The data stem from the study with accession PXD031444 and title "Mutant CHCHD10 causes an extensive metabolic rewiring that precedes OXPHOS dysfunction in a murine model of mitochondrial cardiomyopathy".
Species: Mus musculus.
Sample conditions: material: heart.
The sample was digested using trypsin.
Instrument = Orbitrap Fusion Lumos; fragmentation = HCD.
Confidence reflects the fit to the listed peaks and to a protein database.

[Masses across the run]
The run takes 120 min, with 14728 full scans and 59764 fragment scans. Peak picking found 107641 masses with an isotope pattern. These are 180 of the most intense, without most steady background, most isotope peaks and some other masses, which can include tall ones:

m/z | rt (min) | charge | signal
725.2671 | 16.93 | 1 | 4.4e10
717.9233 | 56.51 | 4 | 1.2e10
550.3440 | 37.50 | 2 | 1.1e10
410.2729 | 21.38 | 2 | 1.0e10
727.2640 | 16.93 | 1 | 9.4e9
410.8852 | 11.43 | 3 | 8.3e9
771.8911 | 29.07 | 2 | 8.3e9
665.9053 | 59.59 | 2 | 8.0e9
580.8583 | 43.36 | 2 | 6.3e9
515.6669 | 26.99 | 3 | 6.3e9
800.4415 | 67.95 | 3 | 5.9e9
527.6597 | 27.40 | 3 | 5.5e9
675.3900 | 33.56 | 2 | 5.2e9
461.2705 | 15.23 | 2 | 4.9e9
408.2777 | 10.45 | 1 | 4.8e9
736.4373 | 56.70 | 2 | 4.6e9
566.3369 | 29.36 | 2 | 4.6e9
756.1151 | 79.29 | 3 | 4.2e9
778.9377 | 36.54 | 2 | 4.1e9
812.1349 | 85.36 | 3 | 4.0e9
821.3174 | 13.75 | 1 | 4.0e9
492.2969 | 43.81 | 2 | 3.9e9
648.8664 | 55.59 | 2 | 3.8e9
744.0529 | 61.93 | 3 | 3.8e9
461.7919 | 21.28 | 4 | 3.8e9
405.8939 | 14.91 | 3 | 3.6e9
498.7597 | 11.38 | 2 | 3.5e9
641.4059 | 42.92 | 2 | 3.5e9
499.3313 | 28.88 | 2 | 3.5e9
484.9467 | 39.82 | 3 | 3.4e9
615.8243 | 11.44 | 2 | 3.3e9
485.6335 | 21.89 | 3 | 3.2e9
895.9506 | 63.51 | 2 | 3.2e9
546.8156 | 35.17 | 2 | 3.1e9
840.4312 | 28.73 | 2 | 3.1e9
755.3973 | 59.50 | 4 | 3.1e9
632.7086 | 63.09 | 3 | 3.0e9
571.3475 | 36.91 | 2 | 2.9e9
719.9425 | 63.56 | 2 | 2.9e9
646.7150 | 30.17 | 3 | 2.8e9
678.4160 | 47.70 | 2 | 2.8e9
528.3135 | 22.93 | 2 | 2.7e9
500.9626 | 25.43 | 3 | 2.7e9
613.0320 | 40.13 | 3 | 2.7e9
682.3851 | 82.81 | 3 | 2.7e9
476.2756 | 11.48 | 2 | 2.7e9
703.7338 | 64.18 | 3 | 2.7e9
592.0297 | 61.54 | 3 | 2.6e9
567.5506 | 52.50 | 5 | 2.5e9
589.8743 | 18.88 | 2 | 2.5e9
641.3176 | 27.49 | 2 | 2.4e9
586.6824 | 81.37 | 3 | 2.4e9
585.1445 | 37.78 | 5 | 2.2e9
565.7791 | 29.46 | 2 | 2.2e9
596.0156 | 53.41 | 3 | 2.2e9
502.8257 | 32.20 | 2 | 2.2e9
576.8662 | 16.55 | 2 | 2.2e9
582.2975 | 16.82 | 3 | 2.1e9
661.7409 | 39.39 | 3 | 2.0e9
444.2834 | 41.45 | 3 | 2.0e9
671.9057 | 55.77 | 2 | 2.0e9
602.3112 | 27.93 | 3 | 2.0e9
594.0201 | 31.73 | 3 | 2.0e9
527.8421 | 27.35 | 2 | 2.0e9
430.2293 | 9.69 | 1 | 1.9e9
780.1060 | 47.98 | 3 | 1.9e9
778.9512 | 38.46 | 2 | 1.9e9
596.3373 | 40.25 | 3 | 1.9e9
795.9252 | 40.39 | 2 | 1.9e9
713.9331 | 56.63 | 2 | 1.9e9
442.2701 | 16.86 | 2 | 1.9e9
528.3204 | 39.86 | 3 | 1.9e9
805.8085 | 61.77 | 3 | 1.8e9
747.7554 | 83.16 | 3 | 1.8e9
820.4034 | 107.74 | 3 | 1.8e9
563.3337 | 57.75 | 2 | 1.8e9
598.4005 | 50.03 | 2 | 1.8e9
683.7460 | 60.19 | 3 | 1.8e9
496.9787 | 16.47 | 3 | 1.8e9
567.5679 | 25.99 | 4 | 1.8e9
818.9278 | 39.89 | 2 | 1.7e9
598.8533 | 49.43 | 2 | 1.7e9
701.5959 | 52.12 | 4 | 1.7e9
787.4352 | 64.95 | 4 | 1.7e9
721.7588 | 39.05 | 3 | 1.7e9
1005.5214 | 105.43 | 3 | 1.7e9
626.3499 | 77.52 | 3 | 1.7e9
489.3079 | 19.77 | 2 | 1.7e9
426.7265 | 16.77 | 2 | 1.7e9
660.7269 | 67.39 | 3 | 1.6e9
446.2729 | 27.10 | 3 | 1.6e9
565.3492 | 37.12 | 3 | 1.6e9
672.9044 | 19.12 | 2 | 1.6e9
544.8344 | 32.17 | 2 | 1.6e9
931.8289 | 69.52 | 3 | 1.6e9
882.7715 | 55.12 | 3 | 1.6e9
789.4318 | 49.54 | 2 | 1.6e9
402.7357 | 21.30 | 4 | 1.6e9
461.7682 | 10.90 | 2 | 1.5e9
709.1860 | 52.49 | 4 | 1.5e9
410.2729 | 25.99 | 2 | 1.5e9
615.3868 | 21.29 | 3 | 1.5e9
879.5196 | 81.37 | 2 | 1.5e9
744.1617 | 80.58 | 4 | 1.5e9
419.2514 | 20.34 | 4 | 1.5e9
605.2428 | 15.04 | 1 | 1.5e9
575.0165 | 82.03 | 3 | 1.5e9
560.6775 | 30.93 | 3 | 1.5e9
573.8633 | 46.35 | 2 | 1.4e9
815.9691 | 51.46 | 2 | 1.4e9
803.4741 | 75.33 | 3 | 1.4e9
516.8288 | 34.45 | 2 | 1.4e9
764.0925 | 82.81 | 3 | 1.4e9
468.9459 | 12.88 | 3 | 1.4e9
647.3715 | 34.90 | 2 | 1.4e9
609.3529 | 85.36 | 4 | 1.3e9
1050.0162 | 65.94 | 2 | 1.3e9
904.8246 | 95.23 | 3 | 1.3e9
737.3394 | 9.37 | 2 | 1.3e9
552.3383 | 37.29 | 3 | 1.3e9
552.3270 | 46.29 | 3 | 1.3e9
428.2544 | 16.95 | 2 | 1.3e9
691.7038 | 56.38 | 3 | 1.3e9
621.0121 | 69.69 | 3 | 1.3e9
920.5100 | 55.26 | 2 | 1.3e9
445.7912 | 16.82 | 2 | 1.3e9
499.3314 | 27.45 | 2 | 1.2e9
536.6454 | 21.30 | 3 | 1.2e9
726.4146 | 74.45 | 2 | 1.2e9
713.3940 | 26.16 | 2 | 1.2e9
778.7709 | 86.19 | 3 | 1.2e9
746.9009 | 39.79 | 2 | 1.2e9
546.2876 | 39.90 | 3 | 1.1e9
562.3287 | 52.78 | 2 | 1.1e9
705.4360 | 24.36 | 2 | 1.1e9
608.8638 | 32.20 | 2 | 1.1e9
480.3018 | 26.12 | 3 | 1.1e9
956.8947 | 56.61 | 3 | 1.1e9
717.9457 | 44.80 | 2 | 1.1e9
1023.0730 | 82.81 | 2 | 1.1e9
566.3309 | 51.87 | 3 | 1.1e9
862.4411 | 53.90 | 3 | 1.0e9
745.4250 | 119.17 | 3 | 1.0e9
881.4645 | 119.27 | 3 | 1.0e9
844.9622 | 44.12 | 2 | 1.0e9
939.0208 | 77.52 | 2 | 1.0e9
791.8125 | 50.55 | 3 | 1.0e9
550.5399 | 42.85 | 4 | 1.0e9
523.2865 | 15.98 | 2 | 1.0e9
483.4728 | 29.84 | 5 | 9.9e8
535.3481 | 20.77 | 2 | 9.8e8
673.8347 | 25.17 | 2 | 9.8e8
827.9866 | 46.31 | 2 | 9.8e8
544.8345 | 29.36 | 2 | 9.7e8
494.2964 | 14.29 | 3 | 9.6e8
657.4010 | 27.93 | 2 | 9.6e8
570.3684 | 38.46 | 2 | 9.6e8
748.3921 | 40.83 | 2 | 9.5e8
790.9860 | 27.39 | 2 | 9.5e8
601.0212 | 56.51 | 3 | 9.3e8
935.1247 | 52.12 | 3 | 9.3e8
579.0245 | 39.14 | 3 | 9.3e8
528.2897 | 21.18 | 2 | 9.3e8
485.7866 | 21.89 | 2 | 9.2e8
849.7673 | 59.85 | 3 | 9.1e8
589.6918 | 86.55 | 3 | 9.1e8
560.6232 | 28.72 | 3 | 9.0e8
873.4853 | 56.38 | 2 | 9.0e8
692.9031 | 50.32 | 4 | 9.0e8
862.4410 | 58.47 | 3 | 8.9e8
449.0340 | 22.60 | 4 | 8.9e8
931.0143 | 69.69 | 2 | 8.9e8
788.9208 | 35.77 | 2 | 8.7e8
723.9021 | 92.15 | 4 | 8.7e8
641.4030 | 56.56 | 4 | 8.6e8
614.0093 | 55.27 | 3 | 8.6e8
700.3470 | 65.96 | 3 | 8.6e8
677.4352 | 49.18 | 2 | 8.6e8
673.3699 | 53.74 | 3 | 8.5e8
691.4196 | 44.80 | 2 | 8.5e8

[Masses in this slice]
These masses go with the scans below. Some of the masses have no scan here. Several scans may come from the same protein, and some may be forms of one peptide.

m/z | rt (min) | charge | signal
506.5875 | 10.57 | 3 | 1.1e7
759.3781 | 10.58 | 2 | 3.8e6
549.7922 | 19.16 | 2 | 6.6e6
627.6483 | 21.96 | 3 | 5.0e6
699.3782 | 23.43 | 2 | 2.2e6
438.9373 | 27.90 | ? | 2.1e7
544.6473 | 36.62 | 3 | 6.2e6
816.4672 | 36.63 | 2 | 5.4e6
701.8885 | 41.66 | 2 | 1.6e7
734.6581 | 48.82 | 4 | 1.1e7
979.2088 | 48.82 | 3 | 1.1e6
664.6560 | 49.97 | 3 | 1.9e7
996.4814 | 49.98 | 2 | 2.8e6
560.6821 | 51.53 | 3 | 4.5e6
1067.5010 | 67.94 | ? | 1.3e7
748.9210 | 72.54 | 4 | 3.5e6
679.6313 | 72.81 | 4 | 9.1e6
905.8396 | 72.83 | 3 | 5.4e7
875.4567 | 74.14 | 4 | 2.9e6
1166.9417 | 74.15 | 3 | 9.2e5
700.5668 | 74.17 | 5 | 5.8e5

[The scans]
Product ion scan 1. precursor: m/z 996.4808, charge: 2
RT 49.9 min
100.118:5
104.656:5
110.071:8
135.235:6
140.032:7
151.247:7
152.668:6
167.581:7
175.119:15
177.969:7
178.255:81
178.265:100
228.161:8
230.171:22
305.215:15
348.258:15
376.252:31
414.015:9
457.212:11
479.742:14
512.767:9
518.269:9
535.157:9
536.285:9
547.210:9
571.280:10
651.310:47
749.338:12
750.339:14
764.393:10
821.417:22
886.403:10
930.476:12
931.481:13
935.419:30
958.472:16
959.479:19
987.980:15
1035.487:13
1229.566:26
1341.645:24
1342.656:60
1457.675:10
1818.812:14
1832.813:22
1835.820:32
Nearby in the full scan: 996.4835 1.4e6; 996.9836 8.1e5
Best match: (+304.21)-AC(+57.02)DLGHVWAC(+57.02)ANASR, confident, 99%
Peak labels:
y1	175.119
y5	518.269
y7	749.338
y8	935.419
y12	1341.645
b1	376.252
b2	536.285
b3	651.310
b4	764.393
b5	821.417
b6	958.472
a1	348.258
a6	930.476
imm H	110.071
intact tag	305.215
a6 M+1	931.481
b6 M+1	959.479

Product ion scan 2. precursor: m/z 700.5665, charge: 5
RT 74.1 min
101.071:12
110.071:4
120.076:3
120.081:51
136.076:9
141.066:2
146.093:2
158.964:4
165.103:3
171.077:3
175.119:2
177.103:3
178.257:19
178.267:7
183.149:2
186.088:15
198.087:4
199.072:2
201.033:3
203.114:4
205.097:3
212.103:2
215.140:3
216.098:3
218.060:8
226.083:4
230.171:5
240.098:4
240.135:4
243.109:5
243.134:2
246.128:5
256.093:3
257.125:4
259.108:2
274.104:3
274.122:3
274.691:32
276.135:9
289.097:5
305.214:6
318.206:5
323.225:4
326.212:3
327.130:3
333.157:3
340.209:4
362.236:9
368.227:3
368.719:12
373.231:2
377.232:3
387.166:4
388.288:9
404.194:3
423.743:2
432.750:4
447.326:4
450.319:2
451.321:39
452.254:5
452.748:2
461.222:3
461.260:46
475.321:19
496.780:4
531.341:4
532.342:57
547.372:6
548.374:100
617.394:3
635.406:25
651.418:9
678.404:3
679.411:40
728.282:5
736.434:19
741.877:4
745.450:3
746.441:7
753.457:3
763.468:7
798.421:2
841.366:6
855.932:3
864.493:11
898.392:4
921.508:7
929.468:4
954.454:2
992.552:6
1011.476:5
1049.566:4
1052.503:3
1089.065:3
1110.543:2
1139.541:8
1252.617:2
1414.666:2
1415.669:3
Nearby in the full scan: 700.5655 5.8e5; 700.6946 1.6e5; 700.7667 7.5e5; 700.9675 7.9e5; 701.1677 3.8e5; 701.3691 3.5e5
Best match: (+304.21)-GIGFGQGAGC(+57.02)LSTDTGEHLGLQFQQSPK(+304.21), confident, 99%
Peak labels:
y1	451.321
y2	548.374
y2^2	274.691
y3	635.406
y3^2	318.206
y4	763.468
y17^2	1089.065
b1	362.236
b2	475.321
b3	532.342
b4	679.411
b5	736.434
b6	864.493
b7	921.508
b8	992.552
b9	1049.566
b20^2	1110.543
y3-H2O	617.394
y4-H2O	745.450
y4-NH3	746.441
y4-H2O^2	373.231
a2	447.326
a4	651.418
int. GF-CO	177.103
int. GQ	186.088
int. QS-H2O	198.087
int. GF	205.097
int. QS	216.098
int. GC(+57.02)	218.060
int. GQG	243.109
int. C(+57.02)L-CO	246.128
int. DTG-H2O	256.093
int. QQ	257.125
int. DTG	274.104
int. C(+57.02)L	274.122
int. QF	276.135
int. AGC(+57.02)	289.097
int. FGQ	333.157
int. QFQ	404.194
imm Q	101.071
imm H	110.071
imm F	120.081
intact tag	305.214

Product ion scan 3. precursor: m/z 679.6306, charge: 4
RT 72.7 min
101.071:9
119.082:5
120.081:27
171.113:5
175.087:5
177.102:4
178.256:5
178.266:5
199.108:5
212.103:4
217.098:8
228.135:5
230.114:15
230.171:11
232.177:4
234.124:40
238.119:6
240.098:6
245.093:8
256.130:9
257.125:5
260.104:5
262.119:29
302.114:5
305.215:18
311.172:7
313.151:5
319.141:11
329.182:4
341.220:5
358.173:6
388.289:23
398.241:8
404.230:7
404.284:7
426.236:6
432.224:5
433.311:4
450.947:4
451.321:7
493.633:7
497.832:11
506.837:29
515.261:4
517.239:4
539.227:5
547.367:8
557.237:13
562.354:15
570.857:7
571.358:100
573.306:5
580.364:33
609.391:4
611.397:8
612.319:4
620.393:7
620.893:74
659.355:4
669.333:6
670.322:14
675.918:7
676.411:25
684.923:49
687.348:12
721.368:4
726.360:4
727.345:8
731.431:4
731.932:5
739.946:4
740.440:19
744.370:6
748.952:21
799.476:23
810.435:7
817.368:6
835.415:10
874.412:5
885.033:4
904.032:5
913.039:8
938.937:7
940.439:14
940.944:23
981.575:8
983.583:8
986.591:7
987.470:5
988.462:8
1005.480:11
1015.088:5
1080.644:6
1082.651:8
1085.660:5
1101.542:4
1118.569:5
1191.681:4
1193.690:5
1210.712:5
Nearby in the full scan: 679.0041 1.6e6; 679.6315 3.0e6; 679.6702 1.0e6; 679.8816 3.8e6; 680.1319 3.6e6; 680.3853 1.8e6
Best match: NFGPTGIGFGGLTQQVEK(+304.21)K(+304.21)E, confident, 99%
Peak labels:
y2	580.364
y3^2	506.837
y4^2	571.358
y5^2	620.893
y6^2	684.923
y7^2	748.952
y8^2	799.476
y11^2	913.039
y13^2	1015.088
b2	262.119
b3	319.141
b5	517.239
b7	687.348
b8	744.370
b11	1005.480
b12	1118.569
y2-H2O	562.354
y3-H2O^2	497.832
y6-H2O^2	675.918
y6-NH3^2	676.411
y7-H2O^2	739.946
y7-NH3^2	740.440
y11-H2O^2	904.032
b2-NH3	245.093
b3-NH3	302.114
b6-NH3	557.237
b7-H2O	669.333
b7-NH3	670.322
b8-H2O	726.360
b8-NH3	727.345
b9-NH3	874.412
b11-H2O	987.470
b11-NH3	988.462
b12-NH3	1101.542
a2	234.124
a7	659.355
int. GI	171.113
int. PT	199.108
int. TQ-H2O	212.103
int. QV	228.135
int. TQ	230.114
int. GPT-H2O	238.119
int. GPT	256.130
int. QQ	257.125
int. GPTG	313.151
int. TGIG	329.182
int. TQQ	358.173
int. PTGIG	426.236
int. PTGIGF	573.306
imm Q	101.071
imm F	120.081
intact tag	305.215

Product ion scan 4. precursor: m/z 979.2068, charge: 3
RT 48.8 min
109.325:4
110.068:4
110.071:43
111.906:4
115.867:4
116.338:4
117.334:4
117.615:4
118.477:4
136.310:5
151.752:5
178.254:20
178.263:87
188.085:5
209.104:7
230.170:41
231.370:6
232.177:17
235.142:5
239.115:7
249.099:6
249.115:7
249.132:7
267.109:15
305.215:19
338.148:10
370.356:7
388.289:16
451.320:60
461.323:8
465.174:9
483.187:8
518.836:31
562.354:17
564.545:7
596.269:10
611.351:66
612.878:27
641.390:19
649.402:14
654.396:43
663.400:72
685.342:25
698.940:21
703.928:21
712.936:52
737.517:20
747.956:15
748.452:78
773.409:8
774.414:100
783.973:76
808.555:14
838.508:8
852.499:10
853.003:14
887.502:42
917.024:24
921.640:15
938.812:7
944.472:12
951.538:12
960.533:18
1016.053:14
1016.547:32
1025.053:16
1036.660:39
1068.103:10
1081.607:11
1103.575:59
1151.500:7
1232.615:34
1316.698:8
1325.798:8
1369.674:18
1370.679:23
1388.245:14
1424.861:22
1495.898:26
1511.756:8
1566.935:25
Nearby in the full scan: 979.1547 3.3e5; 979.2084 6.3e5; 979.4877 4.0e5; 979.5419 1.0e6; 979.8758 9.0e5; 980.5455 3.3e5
Best match: (+304.21)-K(+304.21)ALDSTTVAAHESEIYC(+57.02)K(+304.21), confident, 99%
Peak labels:
y1	451.320
y2	611.351
y3	774.414
y4	887.502
y5	1016.547
y6	1103.575
y7	1232.615
y8	1369.674
y8^2	685.342
y10	1511.756
b1	737.517
b2	808.555
b3	921.640
b3^2	461.323
b4	1036.660
b4^2	518.836
b5^2	562.354
b6^2	612.878
b7	1325.798
b7^2	663.400
b8	1424.861
b8^2	712.936
b9	1495.898
b9^2	748.452
b10	1566.935
b10^2	783.973
b11^2	852.499
b12^2	917.024
b13^2	960.533
b14^2	1025.053
b15^2	1081.607
b7-H2O^2	654.396
b8-H2O^2	703.928
b13-H2O^2	951.538
b14-H2O^2	1016.053
int. AH	209.104
int. HE-CO	239.115
int. HE-H2O	249.099
int. HE	267.109
int. AHE	338.148
int. HESE	483.187
imm H	110.071
intact tag	305.215
b11^2 M+1	853.003
y8 M+1	1370.679

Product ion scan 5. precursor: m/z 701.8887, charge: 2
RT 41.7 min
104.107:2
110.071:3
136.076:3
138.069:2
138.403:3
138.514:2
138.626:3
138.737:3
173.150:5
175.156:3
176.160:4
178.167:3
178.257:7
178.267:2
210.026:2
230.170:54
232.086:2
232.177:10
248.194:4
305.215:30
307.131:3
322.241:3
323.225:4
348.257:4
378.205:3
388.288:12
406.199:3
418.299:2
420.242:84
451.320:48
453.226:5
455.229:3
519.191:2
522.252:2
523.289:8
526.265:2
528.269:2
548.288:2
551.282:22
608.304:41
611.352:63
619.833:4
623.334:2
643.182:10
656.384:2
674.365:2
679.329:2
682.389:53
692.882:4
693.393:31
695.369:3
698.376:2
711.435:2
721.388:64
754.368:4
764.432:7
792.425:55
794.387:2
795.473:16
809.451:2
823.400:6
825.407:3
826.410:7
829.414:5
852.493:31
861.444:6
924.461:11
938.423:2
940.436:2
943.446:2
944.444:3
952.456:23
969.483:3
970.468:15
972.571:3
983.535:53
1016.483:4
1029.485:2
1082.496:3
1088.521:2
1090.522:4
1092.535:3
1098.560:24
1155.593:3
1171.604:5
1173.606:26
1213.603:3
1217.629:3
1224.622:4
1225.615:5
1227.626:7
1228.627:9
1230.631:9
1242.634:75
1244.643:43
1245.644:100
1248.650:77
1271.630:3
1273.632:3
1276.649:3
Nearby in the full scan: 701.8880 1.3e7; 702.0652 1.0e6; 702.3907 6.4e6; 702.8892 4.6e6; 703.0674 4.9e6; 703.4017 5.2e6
Best match: (+304.21)-DMGLAC(+57.02)K(+304.21), confident, 99%
Peak labels:
y1	451.320
y2	611.352
y3	682.389
y4	795.473
y5	852.493
y6	983.535
b1	420.242
b2	551.282
b3	608.304
b4	721.388
b5	792.425
b6	952.456
a2	523.289
a4	693.393
a5	764.432
a6	924.461
parent-H2O^2	692.882
intact tag	305.215

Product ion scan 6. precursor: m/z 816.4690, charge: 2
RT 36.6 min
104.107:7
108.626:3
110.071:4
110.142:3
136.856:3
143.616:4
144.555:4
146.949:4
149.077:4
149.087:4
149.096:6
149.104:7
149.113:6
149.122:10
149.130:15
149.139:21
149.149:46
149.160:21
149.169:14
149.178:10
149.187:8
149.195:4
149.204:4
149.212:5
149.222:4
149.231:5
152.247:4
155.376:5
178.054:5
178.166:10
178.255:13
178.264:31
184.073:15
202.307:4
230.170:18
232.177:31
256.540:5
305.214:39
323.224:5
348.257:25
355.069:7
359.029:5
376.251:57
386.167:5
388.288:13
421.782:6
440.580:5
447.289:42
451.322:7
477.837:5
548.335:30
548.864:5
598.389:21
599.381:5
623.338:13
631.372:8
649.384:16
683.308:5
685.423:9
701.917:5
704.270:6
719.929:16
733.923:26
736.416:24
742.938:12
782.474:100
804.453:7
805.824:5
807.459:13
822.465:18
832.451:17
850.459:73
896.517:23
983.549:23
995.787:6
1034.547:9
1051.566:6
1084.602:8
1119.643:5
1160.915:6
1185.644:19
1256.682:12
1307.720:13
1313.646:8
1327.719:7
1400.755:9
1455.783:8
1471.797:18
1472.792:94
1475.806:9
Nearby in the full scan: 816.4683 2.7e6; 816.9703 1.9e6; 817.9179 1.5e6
Best match: (+304.21)-AATTSNPSK(+304.21)F, confident, 99%
Peak labels:
y2	598.389
y3	685.423
y4	782.474
y5	896.517
y6	983.549
y7	1084.602
y8	1185.644
y9	1256.682
b1	376.251
b2	447.289
b3	548.335
b4	649.384
b5	736.416
b6	850.459
b8	1034.547
b9^2	733.923
b4-H2O	631.372
b6-H2O	832.451
a1	348.257
a6	822.465
parent-H2O^2	807.459
int. SNPS	386.167
intact tag	305.214

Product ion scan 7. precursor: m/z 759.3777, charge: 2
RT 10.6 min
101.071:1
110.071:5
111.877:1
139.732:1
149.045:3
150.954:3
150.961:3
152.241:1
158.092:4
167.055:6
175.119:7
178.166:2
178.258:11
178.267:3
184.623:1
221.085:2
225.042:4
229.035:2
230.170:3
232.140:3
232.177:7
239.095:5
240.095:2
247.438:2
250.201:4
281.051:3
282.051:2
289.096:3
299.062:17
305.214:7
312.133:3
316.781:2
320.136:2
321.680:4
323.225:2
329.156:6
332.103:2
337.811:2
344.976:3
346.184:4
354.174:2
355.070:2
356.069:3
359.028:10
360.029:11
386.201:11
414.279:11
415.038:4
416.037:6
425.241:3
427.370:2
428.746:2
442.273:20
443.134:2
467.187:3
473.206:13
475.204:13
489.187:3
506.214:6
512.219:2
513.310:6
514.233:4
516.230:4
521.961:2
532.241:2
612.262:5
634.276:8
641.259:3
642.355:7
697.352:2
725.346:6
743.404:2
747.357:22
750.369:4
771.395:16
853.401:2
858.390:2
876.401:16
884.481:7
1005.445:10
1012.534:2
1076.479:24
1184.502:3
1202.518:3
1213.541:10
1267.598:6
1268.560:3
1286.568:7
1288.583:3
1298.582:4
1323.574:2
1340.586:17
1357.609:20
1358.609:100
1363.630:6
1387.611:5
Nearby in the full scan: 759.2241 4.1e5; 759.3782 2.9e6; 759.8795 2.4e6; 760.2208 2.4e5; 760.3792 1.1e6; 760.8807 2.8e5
Best match: (+304.21)-HAEEIQC(+57.02)NGR, confident, 99%
Peak labels:
y1	175.119
y2	232.140
y3	346.184
y4	506.214
y5	634.276
y6	747.357
y7	876.401
y8	1005.445
y9	1076.479
b1	442.273
b2	513.310
b3	642.355
b4	771.395
b5	884.481
b6	1012.534
y1-NH3	158.092
y3-NH3	329.156
y4-NH3	489.187
y7-H2O	858.390
a1	414.279
a4	743.404
parent-H2O^2	750.369
int. C(+57.02)NG	332.103
imm Q	101.071
imm H	110.071
intact tag	305.214

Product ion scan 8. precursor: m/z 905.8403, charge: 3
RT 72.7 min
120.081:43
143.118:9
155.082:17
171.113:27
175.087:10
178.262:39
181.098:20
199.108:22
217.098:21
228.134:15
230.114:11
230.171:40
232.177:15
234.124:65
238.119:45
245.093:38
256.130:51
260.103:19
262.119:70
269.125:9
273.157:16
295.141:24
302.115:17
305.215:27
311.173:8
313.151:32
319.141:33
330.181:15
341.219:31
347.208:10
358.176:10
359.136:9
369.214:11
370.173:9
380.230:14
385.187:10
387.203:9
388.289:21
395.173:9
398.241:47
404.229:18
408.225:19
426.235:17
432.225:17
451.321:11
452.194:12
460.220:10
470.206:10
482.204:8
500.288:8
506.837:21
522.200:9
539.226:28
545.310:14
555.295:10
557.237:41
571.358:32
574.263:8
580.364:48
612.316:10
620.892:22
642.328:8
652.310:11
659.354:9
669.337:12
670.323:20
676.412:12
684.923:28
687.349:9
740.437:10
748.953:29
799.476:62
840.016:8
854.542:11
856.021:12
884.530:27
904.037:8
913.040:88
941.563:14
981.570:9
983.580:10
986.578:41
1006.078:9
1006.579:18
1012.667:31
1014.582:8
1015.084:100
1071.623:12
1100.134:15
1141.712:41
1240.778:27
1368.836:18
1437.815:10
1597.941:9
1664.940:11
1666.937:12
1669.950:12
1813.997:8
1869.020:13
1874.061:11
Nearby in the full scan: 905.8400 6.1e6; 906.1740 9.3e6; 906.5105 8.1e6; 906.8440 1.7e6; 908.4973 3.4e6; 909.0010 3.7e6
Same neutral mass as scan 3, at another charge and at about the same time. The peaks in common include that scan's y3^2, y4^2, y5^2, y6^2, y7^2, y8^2, y11^2 and y13^2.
Best match: NFGPTGIGFGGLTQQVEK(+304.21)K(+304.21)E, confident, 99%
Peak labels:
y2	580.364
y3	1012.667
y3^2	506.837
y4	1141.712
y4^2	571.358
y5	1240.778
y5^2	620.892
y6	1368.836
y6^2	684.923
y7^2	748.953
y8	1597.941
y8^2	799.476
y9^2	856.021
y10^2	884.530
y11^2	913.040
y12^2	986.578
y13^2	1015.084
y14^2	1071.623
y15^2	1100.134
b2	262.119
b3	319.141
b6	574.263
b7	687.349
y6-NH3^2	676.412
y7-NH3^2	740.437
y11-H2O^2	904.037
y13-H2O^2	1006.078
y13-NH3^2	1006.579
b2-NH3	245.093
b3-NH3	302.115
b6-NH3	557.237
b7-H2O	669.337
b7-NH3	670.323
a2	234.124
a7	659.354
int. GI-CO	143.118
int. GP	155.082
int. GI	171.113
int. PT-H2O	181.098
int. PT	199.108
int. QV	228.134
int. TQ	230.114
int. GPT-H2O	238.119
int. GPT	256.130
int. GPTG	313.151
int. TQQ	358.176
int. PTGI	369.214
int. PTGIG	426.235
imm F	120.081
intact tag	305.215

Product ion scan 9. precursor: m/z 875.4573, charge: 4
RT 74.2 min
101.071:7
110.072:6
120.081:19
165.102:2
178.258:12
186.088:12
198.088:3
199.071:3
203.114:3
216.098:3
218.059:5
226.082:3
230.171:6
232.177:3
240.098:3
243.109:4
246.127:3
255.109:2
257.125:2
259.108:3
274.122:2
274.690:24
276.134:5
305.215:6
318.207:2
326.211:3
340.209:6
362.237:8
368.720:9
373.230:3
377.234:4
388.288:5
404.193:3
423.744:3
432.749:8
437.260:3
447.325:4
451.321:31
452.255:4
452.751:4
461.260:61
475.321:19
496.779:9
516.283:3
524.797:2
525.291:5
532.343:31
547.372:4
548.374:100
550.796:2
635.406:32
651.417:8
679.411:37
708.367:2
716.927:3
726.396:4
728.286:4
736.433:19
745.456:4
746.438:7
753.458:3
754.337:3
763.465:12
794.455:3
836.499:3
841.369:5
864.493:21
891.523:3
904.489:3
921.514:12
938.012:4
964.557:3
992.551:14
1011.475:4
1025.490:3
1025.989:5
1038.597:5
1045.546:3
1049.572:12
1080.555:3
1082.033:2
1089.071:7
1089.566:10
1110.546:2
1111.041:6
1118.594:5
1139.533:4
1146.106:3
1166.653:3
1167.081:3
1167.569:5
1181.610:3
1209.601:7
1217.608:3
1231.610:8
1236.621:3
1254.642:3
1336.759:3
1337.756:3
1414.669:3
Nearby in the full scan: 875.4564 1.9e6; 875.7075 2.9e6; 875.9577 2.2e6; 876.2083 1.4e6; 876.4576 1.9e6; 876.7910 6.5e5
Same neutral mass as scan 2, at another charge and at about the same time. The peaks in common include that scan's b20^2, y1, y2, y2^2, y3, y3^2, y4 and y17^2.
Best match: (+304.21)-GIGFGQGAGC(+57.02)LSTDTGEHLGLQFQQSPK(+304.21), confident, 99%
Peak labels:
y1	451.321
y2	548.374
y2^2	274.690
y3	635.406
y3^2	318.207
y4	763.465
y5	891.523
y6	1038.597
y7	1166.653
y9	1336.759
y16^2	1045.546
y17^2	1089.071
b1	362.237
b2	475.321
b3	532.343
b4	679.411
b5	736.433
b6	864.493
b7	921.514
b8	992.551
b9	1049.572
b10	1209.601
b18^2	1025.490
b19^2	1082.033
b20^2	1110.546
b21^2	1167.081
y4-H2O	745.456
y4-NH3	746.438
y4-H2O^2	373.230
y5-H2O^2	437.260
y17-NH3^2	1080.555
b7-NH3	904.489
a2	447.325
a4	651.417
a6	836.499
a8	964.557
a10	1181.610
int. GQ	186.088
int. QS-H2O	198.088
int. QS	216.098
int. GC(+57.02)	218.059
int. GQG	243.109
int. C(+57.02)L-CO	246.127
int. QQ	257.125
int. C(+57.02)L	274.122
int. QF	276.134
int. QFQ	404.193
imm Q	101.071
imm H	110.072
imm F	120.081
intact tag	305.215
b18^2 M+1	1025.989
y17^2 M+1	1089.566
b20^2 M+1	1111.041
y9 M+1	1337.756

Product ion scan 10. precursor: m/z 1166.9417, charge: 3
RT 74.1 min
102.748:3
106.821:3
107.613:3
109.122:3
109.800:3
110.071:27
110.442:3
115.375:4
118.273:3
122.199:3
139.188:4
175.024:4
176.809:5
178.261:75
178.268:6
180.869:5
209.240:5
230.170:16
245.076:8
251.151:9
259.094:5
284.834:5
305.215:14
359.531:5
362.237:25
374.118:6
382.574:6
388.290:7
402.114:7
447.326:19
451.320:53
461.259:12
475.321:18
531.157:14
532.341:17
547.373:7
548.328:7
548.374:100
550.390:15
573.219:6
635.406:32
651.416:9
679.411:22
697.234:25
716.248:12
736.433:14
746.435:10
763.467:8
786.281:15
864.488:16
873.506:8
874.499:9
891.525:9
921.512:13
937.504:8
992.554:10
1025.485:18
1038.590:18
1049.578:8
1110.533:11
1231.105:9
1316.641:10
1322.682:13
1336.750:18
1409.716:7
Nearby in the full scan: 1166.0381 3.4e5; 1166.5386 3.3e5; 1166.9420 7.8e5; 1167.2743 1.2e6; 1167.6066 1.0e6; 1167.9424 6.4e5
The same neutral mass as scan 9, in a different charge state and at about the same time. Shared peaks include scan 9's b20^2, y1, y2, y3, y4, y5, y6 and y9.
Best match: (+304.21)-GIGFGQGAGC(+57.02)LSTDTGEHLGLQFQQSPK(+304.21), confident, 99%
Peak labels:
y1	451.320
y2	548.374
y3	635.406
y4	763.467
y5	891.525
y6	1038.590
y9	1336.750
y14^2	937.504
b1	362.237
b2	475.321
b3	532.341
b4	679.411
b5	736.433
b6	864.488
b7	921.512
b8	992.554
b9	1049.578
b11	1322.682
b12	1409.716
b18^2	1025.485
b20^2	1110.533
b22^2	1231.105
y4-NH3	746.435
y5-H2O	873.506
y5-NH3	874.499
a2	447.326
a4	651.416
int. HL	251.151
imm H	110.071
intact tag	305.215

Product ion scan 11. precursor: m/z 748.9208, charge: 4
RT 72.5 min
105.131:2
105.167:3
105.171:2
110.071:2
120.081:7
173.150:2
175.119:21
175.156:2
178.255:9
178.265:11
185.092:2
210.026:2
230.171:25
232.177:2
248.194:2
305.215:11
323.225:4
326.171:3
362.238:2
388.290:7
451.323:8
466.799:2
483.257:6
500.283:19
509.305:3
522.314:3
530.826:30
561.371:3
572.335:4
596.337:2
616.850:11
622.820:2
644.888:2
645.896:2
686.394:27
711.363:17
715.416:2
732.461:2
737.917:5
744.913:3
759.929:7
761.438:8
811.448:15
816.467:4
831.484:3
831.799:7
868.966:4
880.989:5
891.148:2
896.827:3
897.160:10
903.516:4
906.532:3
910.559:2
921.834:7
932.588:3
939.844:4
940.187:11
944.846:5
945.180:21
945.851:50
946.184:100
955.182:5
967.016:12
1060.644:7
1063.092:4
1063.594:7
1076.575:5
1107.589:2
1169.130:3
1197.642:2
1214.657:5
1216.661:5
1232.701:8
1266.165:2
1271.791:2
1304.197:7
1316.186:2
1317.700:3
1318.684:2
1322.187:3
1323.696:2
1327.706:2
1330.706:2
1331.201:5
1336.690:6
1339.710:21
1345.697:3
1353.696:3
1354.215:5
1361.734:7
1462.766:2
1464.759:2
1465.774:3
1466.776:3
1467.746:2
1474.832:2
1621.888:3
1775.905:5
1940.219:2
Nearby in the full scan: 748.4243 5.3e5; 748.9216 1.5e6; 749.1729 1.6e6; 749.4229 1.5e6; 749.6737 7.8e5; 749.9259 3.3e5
Best match: (+304.21)-GFSDK(+304.21)LDFLEGDQK(+304.21)PVER, confident, 99%
Peak labels:
y1	175.119
y4	500.283
y5	932.588
y5^2	466.799
y6	1060.644
y6^2	530.826
y8	1232.701
y8^2	616.850
y9	1361.734
y10	1474.832
y10^2	737.917
y11	1621.888
y11^2	811.448
y12^2	868.966
y14^3	761.438
b1	362.238
b2	509.305
b3	596.337
b4	711.363
b5^2	572.335
b7^2	686.394
b8^2	759.929
b9^2	816.467
b10^2	880.989
b12^2	967.016
b14^3	831.799
b17^3	940.187
y4-NH3	483.257
y6-NH3^2	522.314
int. PVE	326.171
imm F	120.081
intact tag	305.215

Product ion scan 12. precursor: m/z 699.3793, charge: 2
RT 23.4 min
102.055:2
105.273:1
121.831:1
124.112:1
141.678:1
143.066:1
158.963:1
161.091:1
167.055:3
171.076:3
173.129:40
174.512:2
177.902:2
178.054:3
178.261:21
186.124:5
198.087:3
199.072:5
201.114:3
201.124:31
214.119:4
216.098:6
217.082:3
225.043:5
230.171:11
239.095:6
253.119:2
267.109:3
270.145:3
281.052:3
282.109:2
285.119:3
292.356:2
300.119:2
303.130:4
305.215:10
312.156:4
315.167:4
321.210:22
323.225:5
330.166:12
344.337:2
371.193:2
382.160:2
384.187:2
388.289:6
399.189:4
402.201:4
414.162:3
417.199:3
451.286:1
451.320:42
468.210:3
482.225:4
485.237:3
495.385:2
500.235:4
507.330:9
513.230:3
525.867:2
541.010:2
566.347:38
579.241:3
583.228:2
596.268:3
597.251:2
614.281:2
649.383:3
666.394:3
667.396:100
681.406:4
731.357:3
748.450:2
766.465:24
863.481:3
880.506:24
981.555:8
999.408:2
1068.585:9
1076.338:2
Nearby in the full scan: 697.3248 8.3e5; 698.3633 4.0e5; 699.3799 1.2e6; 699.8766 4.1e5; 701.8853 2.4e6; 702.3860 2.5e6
Best match: SLESTNVTDK(+304.21), confident, 99%
Peak labels:
y1	451.320
y2	566.347
y3	667.396
y4	766.465
y5	880.506
y6	981.555
y7	1068.585
b2	201.124
b3	330.166
b4	417.199
b7	731.357
y3-H2O	649.383
y4-H2O	748.450
y5-NH3	863.481
b3-H2O	312.156
b4-H2O	399.189
b5-H2O	500.235
b6-H2O	614.281
a2	173.129
int. NV-CO	186.124
int. TN-H2O	198.087
int. ES-H2O	199.072
int. NV	214.119
int. TN	216.098
int. ES	217.082
int. STN-H2O	285.119
int. STN	303.130
int. TNV	315.167
int. STNV	402.201
imm E	102.055
intact tag	305.215

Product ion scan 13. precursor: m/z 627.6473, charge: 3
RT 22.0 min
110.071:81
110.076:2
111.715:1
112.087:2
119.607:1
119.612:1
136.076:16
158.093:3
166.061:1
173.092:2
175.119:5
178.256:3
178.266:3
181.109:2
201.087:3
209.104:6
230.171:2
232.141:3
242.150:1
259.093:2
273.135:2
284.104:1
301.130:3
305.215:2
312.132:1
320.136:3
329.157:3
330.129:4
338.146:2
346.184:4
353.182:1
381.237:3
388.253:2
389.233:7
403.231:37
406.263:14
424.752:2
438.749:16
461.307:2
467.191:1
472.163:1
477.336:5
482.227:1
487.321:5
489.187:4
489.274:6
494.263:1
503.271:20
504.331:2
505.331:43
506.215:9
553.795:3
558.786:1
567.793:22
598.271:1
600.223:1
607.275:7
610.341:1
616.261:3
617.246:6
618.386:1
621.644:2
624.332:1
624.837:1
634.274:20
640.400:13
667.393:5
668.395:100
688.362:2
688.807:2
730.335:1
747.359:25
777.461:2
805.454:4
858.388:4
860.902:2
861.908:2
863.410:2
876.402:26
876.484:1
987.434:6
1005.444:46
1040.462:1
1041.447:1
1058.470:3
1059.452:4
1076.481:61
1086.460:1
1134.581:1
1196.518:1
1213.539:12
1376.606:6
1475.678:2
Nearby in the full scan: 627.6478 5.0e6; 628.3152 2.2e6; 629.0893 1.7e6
Against scan 7, the neutral mass is about 363.18 Da heavier. Recurring here: that scan's y2, y3, y4, y5, y6, y7, y8 and y9. Moved by the same mass: scan 7's b1 to 805.454 (b4 here), b2 to 876.484 (b5 here), b4 to 1134.581 (b7 here).
Best match: (+304.21)-TVYHAEEIQC(+57.02)NGR, confident, 99%
Peak labels:
y1	175.119
y2	232.141
y3	346.184
y4	506.215
y5	634.274
y6	747.359
y7	876.402
y8	1005.444
y9	1076.481
y10	1213.539
y10^2	607.275
y11	1376.606
y11^2	688.807
y12	1475.678
b1	406.263
b2	505.331
b3	668.395
b4	805.454
b4^2	403.231
b5	876.484
b5^2	438.749
b6^2	503.271
b7	1134.581
b7^2	567.793
b8^2	624.332
b9^2	688.362
y1-NH3	158.093
y3-NH3	329.157
y4-NH3	489.187
y5-NH3	617.246
y6-NH3	730.335
y7-H2O	858.388
y8-H2O	987.434
y9-H2O	1058.470
y9-NH3	1059.452
y10-NH3	1196.518
y10-H2O^2	598.271
b2-H2O	487.321
b6-H2O^2	494.263
b7-H2O^2	558.786
a2	477.336
a3	640.400
a4	777.461
parent-H2O^3	621.644
int. AE-CO	173.092
int. HA-CO	181.109
int. AE	201.087
int. HA	209.104
int. IQ	242.150
int. EE	259.093
int. YH-CO	273.135
int. YH	301.130
int. HAE-H2O	320.136
int. AEE	330.129
int. HAE	338.146
int. HAEE	467.191
imm H	110.071
imm R-NH3	112.087
imm Y	136.076
intact tag	305.215
b8^2 M+1	624.837

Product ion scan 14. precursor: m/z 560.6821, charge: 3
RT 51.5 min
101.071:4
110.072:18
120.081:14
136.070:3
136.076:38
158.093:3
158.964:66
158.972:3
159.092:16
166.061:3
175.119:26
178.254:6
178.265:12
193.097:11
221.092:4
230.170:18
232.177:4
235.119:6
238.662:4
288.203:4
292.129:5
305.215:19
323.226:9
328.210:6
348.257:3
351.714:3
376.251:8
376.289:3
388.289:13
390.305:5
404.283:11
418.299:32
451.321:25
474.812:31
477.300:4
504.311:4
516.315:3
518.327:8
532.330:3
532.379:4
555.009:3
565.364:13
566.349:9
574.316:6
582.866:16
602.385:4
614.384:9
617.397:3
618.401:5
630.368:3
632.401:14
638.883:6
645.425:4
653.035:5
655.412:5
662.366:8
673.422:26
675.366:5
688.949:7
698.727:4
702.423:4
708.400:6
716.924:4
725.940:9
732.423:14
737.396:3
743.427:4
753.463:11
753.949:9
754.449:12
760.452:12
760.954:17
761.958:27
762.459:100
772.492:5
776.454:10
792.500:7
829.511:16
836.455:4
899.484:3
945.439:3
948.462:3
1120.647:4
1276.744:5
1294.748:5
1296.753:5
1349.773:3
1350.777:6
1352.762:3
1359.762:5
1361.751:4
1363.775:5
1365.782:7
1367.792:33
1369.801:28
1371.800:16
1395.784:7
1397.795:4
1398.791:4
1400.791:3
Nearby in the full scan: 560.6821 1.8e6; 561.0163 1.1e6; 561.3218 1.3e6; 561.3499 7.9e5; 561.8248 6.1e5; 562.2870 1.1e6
Best match: (+304.21)-VNVDK(+304.21)VLER, confident, 99%
Peak labels:
y1	175.119
y4	516.315
y5^2	474.812
y6^2	532.330
y8^2	638.883
b1	404.283
b2	518.327
b3	617.397
b4	732.423
b5^2	582.866
b6^2	632.401
b7^2	688.949
b8^2	753.463
y1-NH3	158.093
y8-NH3^2	630.368
a1	376.289
parent-NH3^3	555.009
intact tag	305.215

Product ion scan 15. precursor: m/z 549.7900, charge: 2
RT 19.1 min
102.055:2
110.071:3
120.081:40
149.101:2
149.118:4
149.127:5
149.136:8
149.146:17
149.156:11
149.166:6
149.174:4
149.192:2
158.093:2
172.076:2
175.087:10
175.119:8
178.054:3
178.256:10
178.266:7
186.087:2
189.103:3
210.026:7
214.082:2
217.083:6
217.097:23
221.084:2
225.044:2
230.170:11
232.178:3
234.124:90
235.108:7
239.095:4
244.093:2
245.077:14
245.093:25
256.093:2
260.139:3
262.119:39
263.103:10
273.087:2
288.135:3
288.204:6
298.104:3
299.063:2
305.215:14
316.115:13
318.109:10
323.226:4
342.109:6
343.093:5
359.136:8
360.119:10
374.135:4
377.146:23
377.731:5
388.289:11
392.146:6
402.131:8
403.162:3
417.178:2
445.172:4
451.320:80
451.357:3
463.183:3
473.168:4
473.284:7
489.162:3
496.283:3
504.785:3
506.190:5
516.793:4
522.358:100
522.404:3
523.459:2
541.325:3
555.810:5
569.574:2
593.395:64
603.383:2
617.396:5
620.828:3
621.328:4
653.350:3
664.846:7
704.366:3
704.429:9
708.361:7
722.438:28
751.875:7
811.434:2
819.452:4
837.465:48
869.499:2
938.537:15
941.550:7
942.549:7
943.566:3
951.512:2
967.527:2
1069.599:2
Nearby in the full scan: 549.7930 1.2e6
Best match: NFDEAAK(+304.21), confident, 98%
Peak labels:
y1	451.320
y2	522.358
y3	593.395
y4	722.438
y5	837.465
b2	262.119
b3	377.146
b4	506.190
y4-H2O	704.429
y5-H2O	819.452
b2-NH3	245.093
b3-H2O	359.136
b3-NH3	360.119
b4-NH3	489.162
a2	234.124
int. DE-CO	217.083
int. FD-CO	235.108
int. DE	245.077
int. FD	263.103
int. DEA-H2O	298.104
int. DEA	316.115
int. FDE-H2O	374.135
int. FDE	392.146
int. FDEA	463.183
imm E	102.055
imm F	120.081
intact tag	305.215

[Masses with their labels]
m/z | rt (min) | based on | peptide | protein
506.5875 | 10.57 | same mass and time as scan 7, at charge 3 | (+304.21)-HAEEIQC(+57.02)NGR | Csrp3
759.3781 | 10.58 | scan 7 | (+304.21)-HAEEIQC(+57.02)NGR | Csrp3
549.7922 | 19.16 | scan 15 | NFDEAAK(+304.21) | Coa7
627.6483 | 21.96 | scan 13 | (+304.21)-TVYHAEEIQC(+57.02)NGR | Csrp3
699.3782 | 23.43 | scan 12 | SLESTNVTDK(+304.21) | Csrp3
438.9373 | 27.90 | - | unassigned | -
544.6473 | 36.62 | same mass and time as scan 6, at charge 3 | (+304.21)-AATTSNPSK(+304.21)F | Csrp3
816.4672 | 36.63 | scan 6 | (+304.21)-AATTSNPSK(+304.21)F | Csrp3
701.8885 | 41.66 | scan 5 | (+304.21)-DMGLAC(+57.02)K(+304.21) | Coa7
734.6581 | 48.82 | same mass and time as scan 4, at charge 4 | (+304.21)-K(+304.21)ALDSTTVAAHESEIYC(+57.02)K(+304.21) | Csrp3
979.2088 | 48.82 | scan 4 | (+304.21)-K(+304.21)ALDSTTVAAHESEIYC(+57.02)K(+304.21) | Csrp3
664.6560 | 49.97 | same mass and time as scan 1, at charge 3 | (+304.21)-AC(+57.02)DLGHVWAC(+57.02)ANASR | Coa7
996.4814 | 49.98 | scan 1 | (+304.21)-AC(+57.02)DLGHVWAC(+57.02)ANASR | Coa7
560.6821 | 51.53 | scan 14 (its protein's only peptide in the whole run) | (+304.21)-VNVDK(+304.21)VLER | Vamp1 (or a close relative) (rests on one peptide)
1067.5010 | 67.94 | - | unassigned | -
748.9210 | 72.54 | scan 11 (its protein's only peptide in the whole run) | (+304.21)-GFSDK(+304.21)LDFLEGDQK(+304.21)PVER | Ebna1bp2 (rests on one peptide)
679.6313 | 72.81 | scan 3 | NFGPTGIGFGGLTQQVEK(+304.21)K(+304.21)E | Csrp3
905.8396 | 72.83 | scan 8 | NFGPTGIGFGGLTQQVEK(+304.21)K(+304.21)E | Csrp3
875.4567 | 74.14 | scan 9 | (+304.21)-GIGFGQGAGC(+57.02)LSTDTGEHLGLQFQQSPK(+304.21) | Csrp3
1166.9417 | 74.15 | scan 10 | (+304.21)-GIGFGQGAGC(+57.02)LSTDTGEHLGLQFQQSPK(+304.21) | Csrp3
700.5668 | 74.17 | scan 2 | (+304.21)-GIGFGQGAGC(+57.02)LSTDTGEHLGLQFQQSPK(+304.21) | Csrp3

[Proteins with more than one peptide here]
- Scans 1, 5 and 15: 3 peptides of Cytochrome c oxidase assembly factor 7 (Coa7, Q921H9). These scans cover residues 50-56, 167-173 and 178-192 of its 231 residues.
- Scans 2, 3, 4, 6, 7, 8, 9, 10, 12 and 13: 7 peptides of Cysteine and glycine-rich protein 3 (Csrp3, P50462). These scans cover residues 16-28, 42-59, 70-97, 101-110, 153-162 and 175-194 of its 194 residues.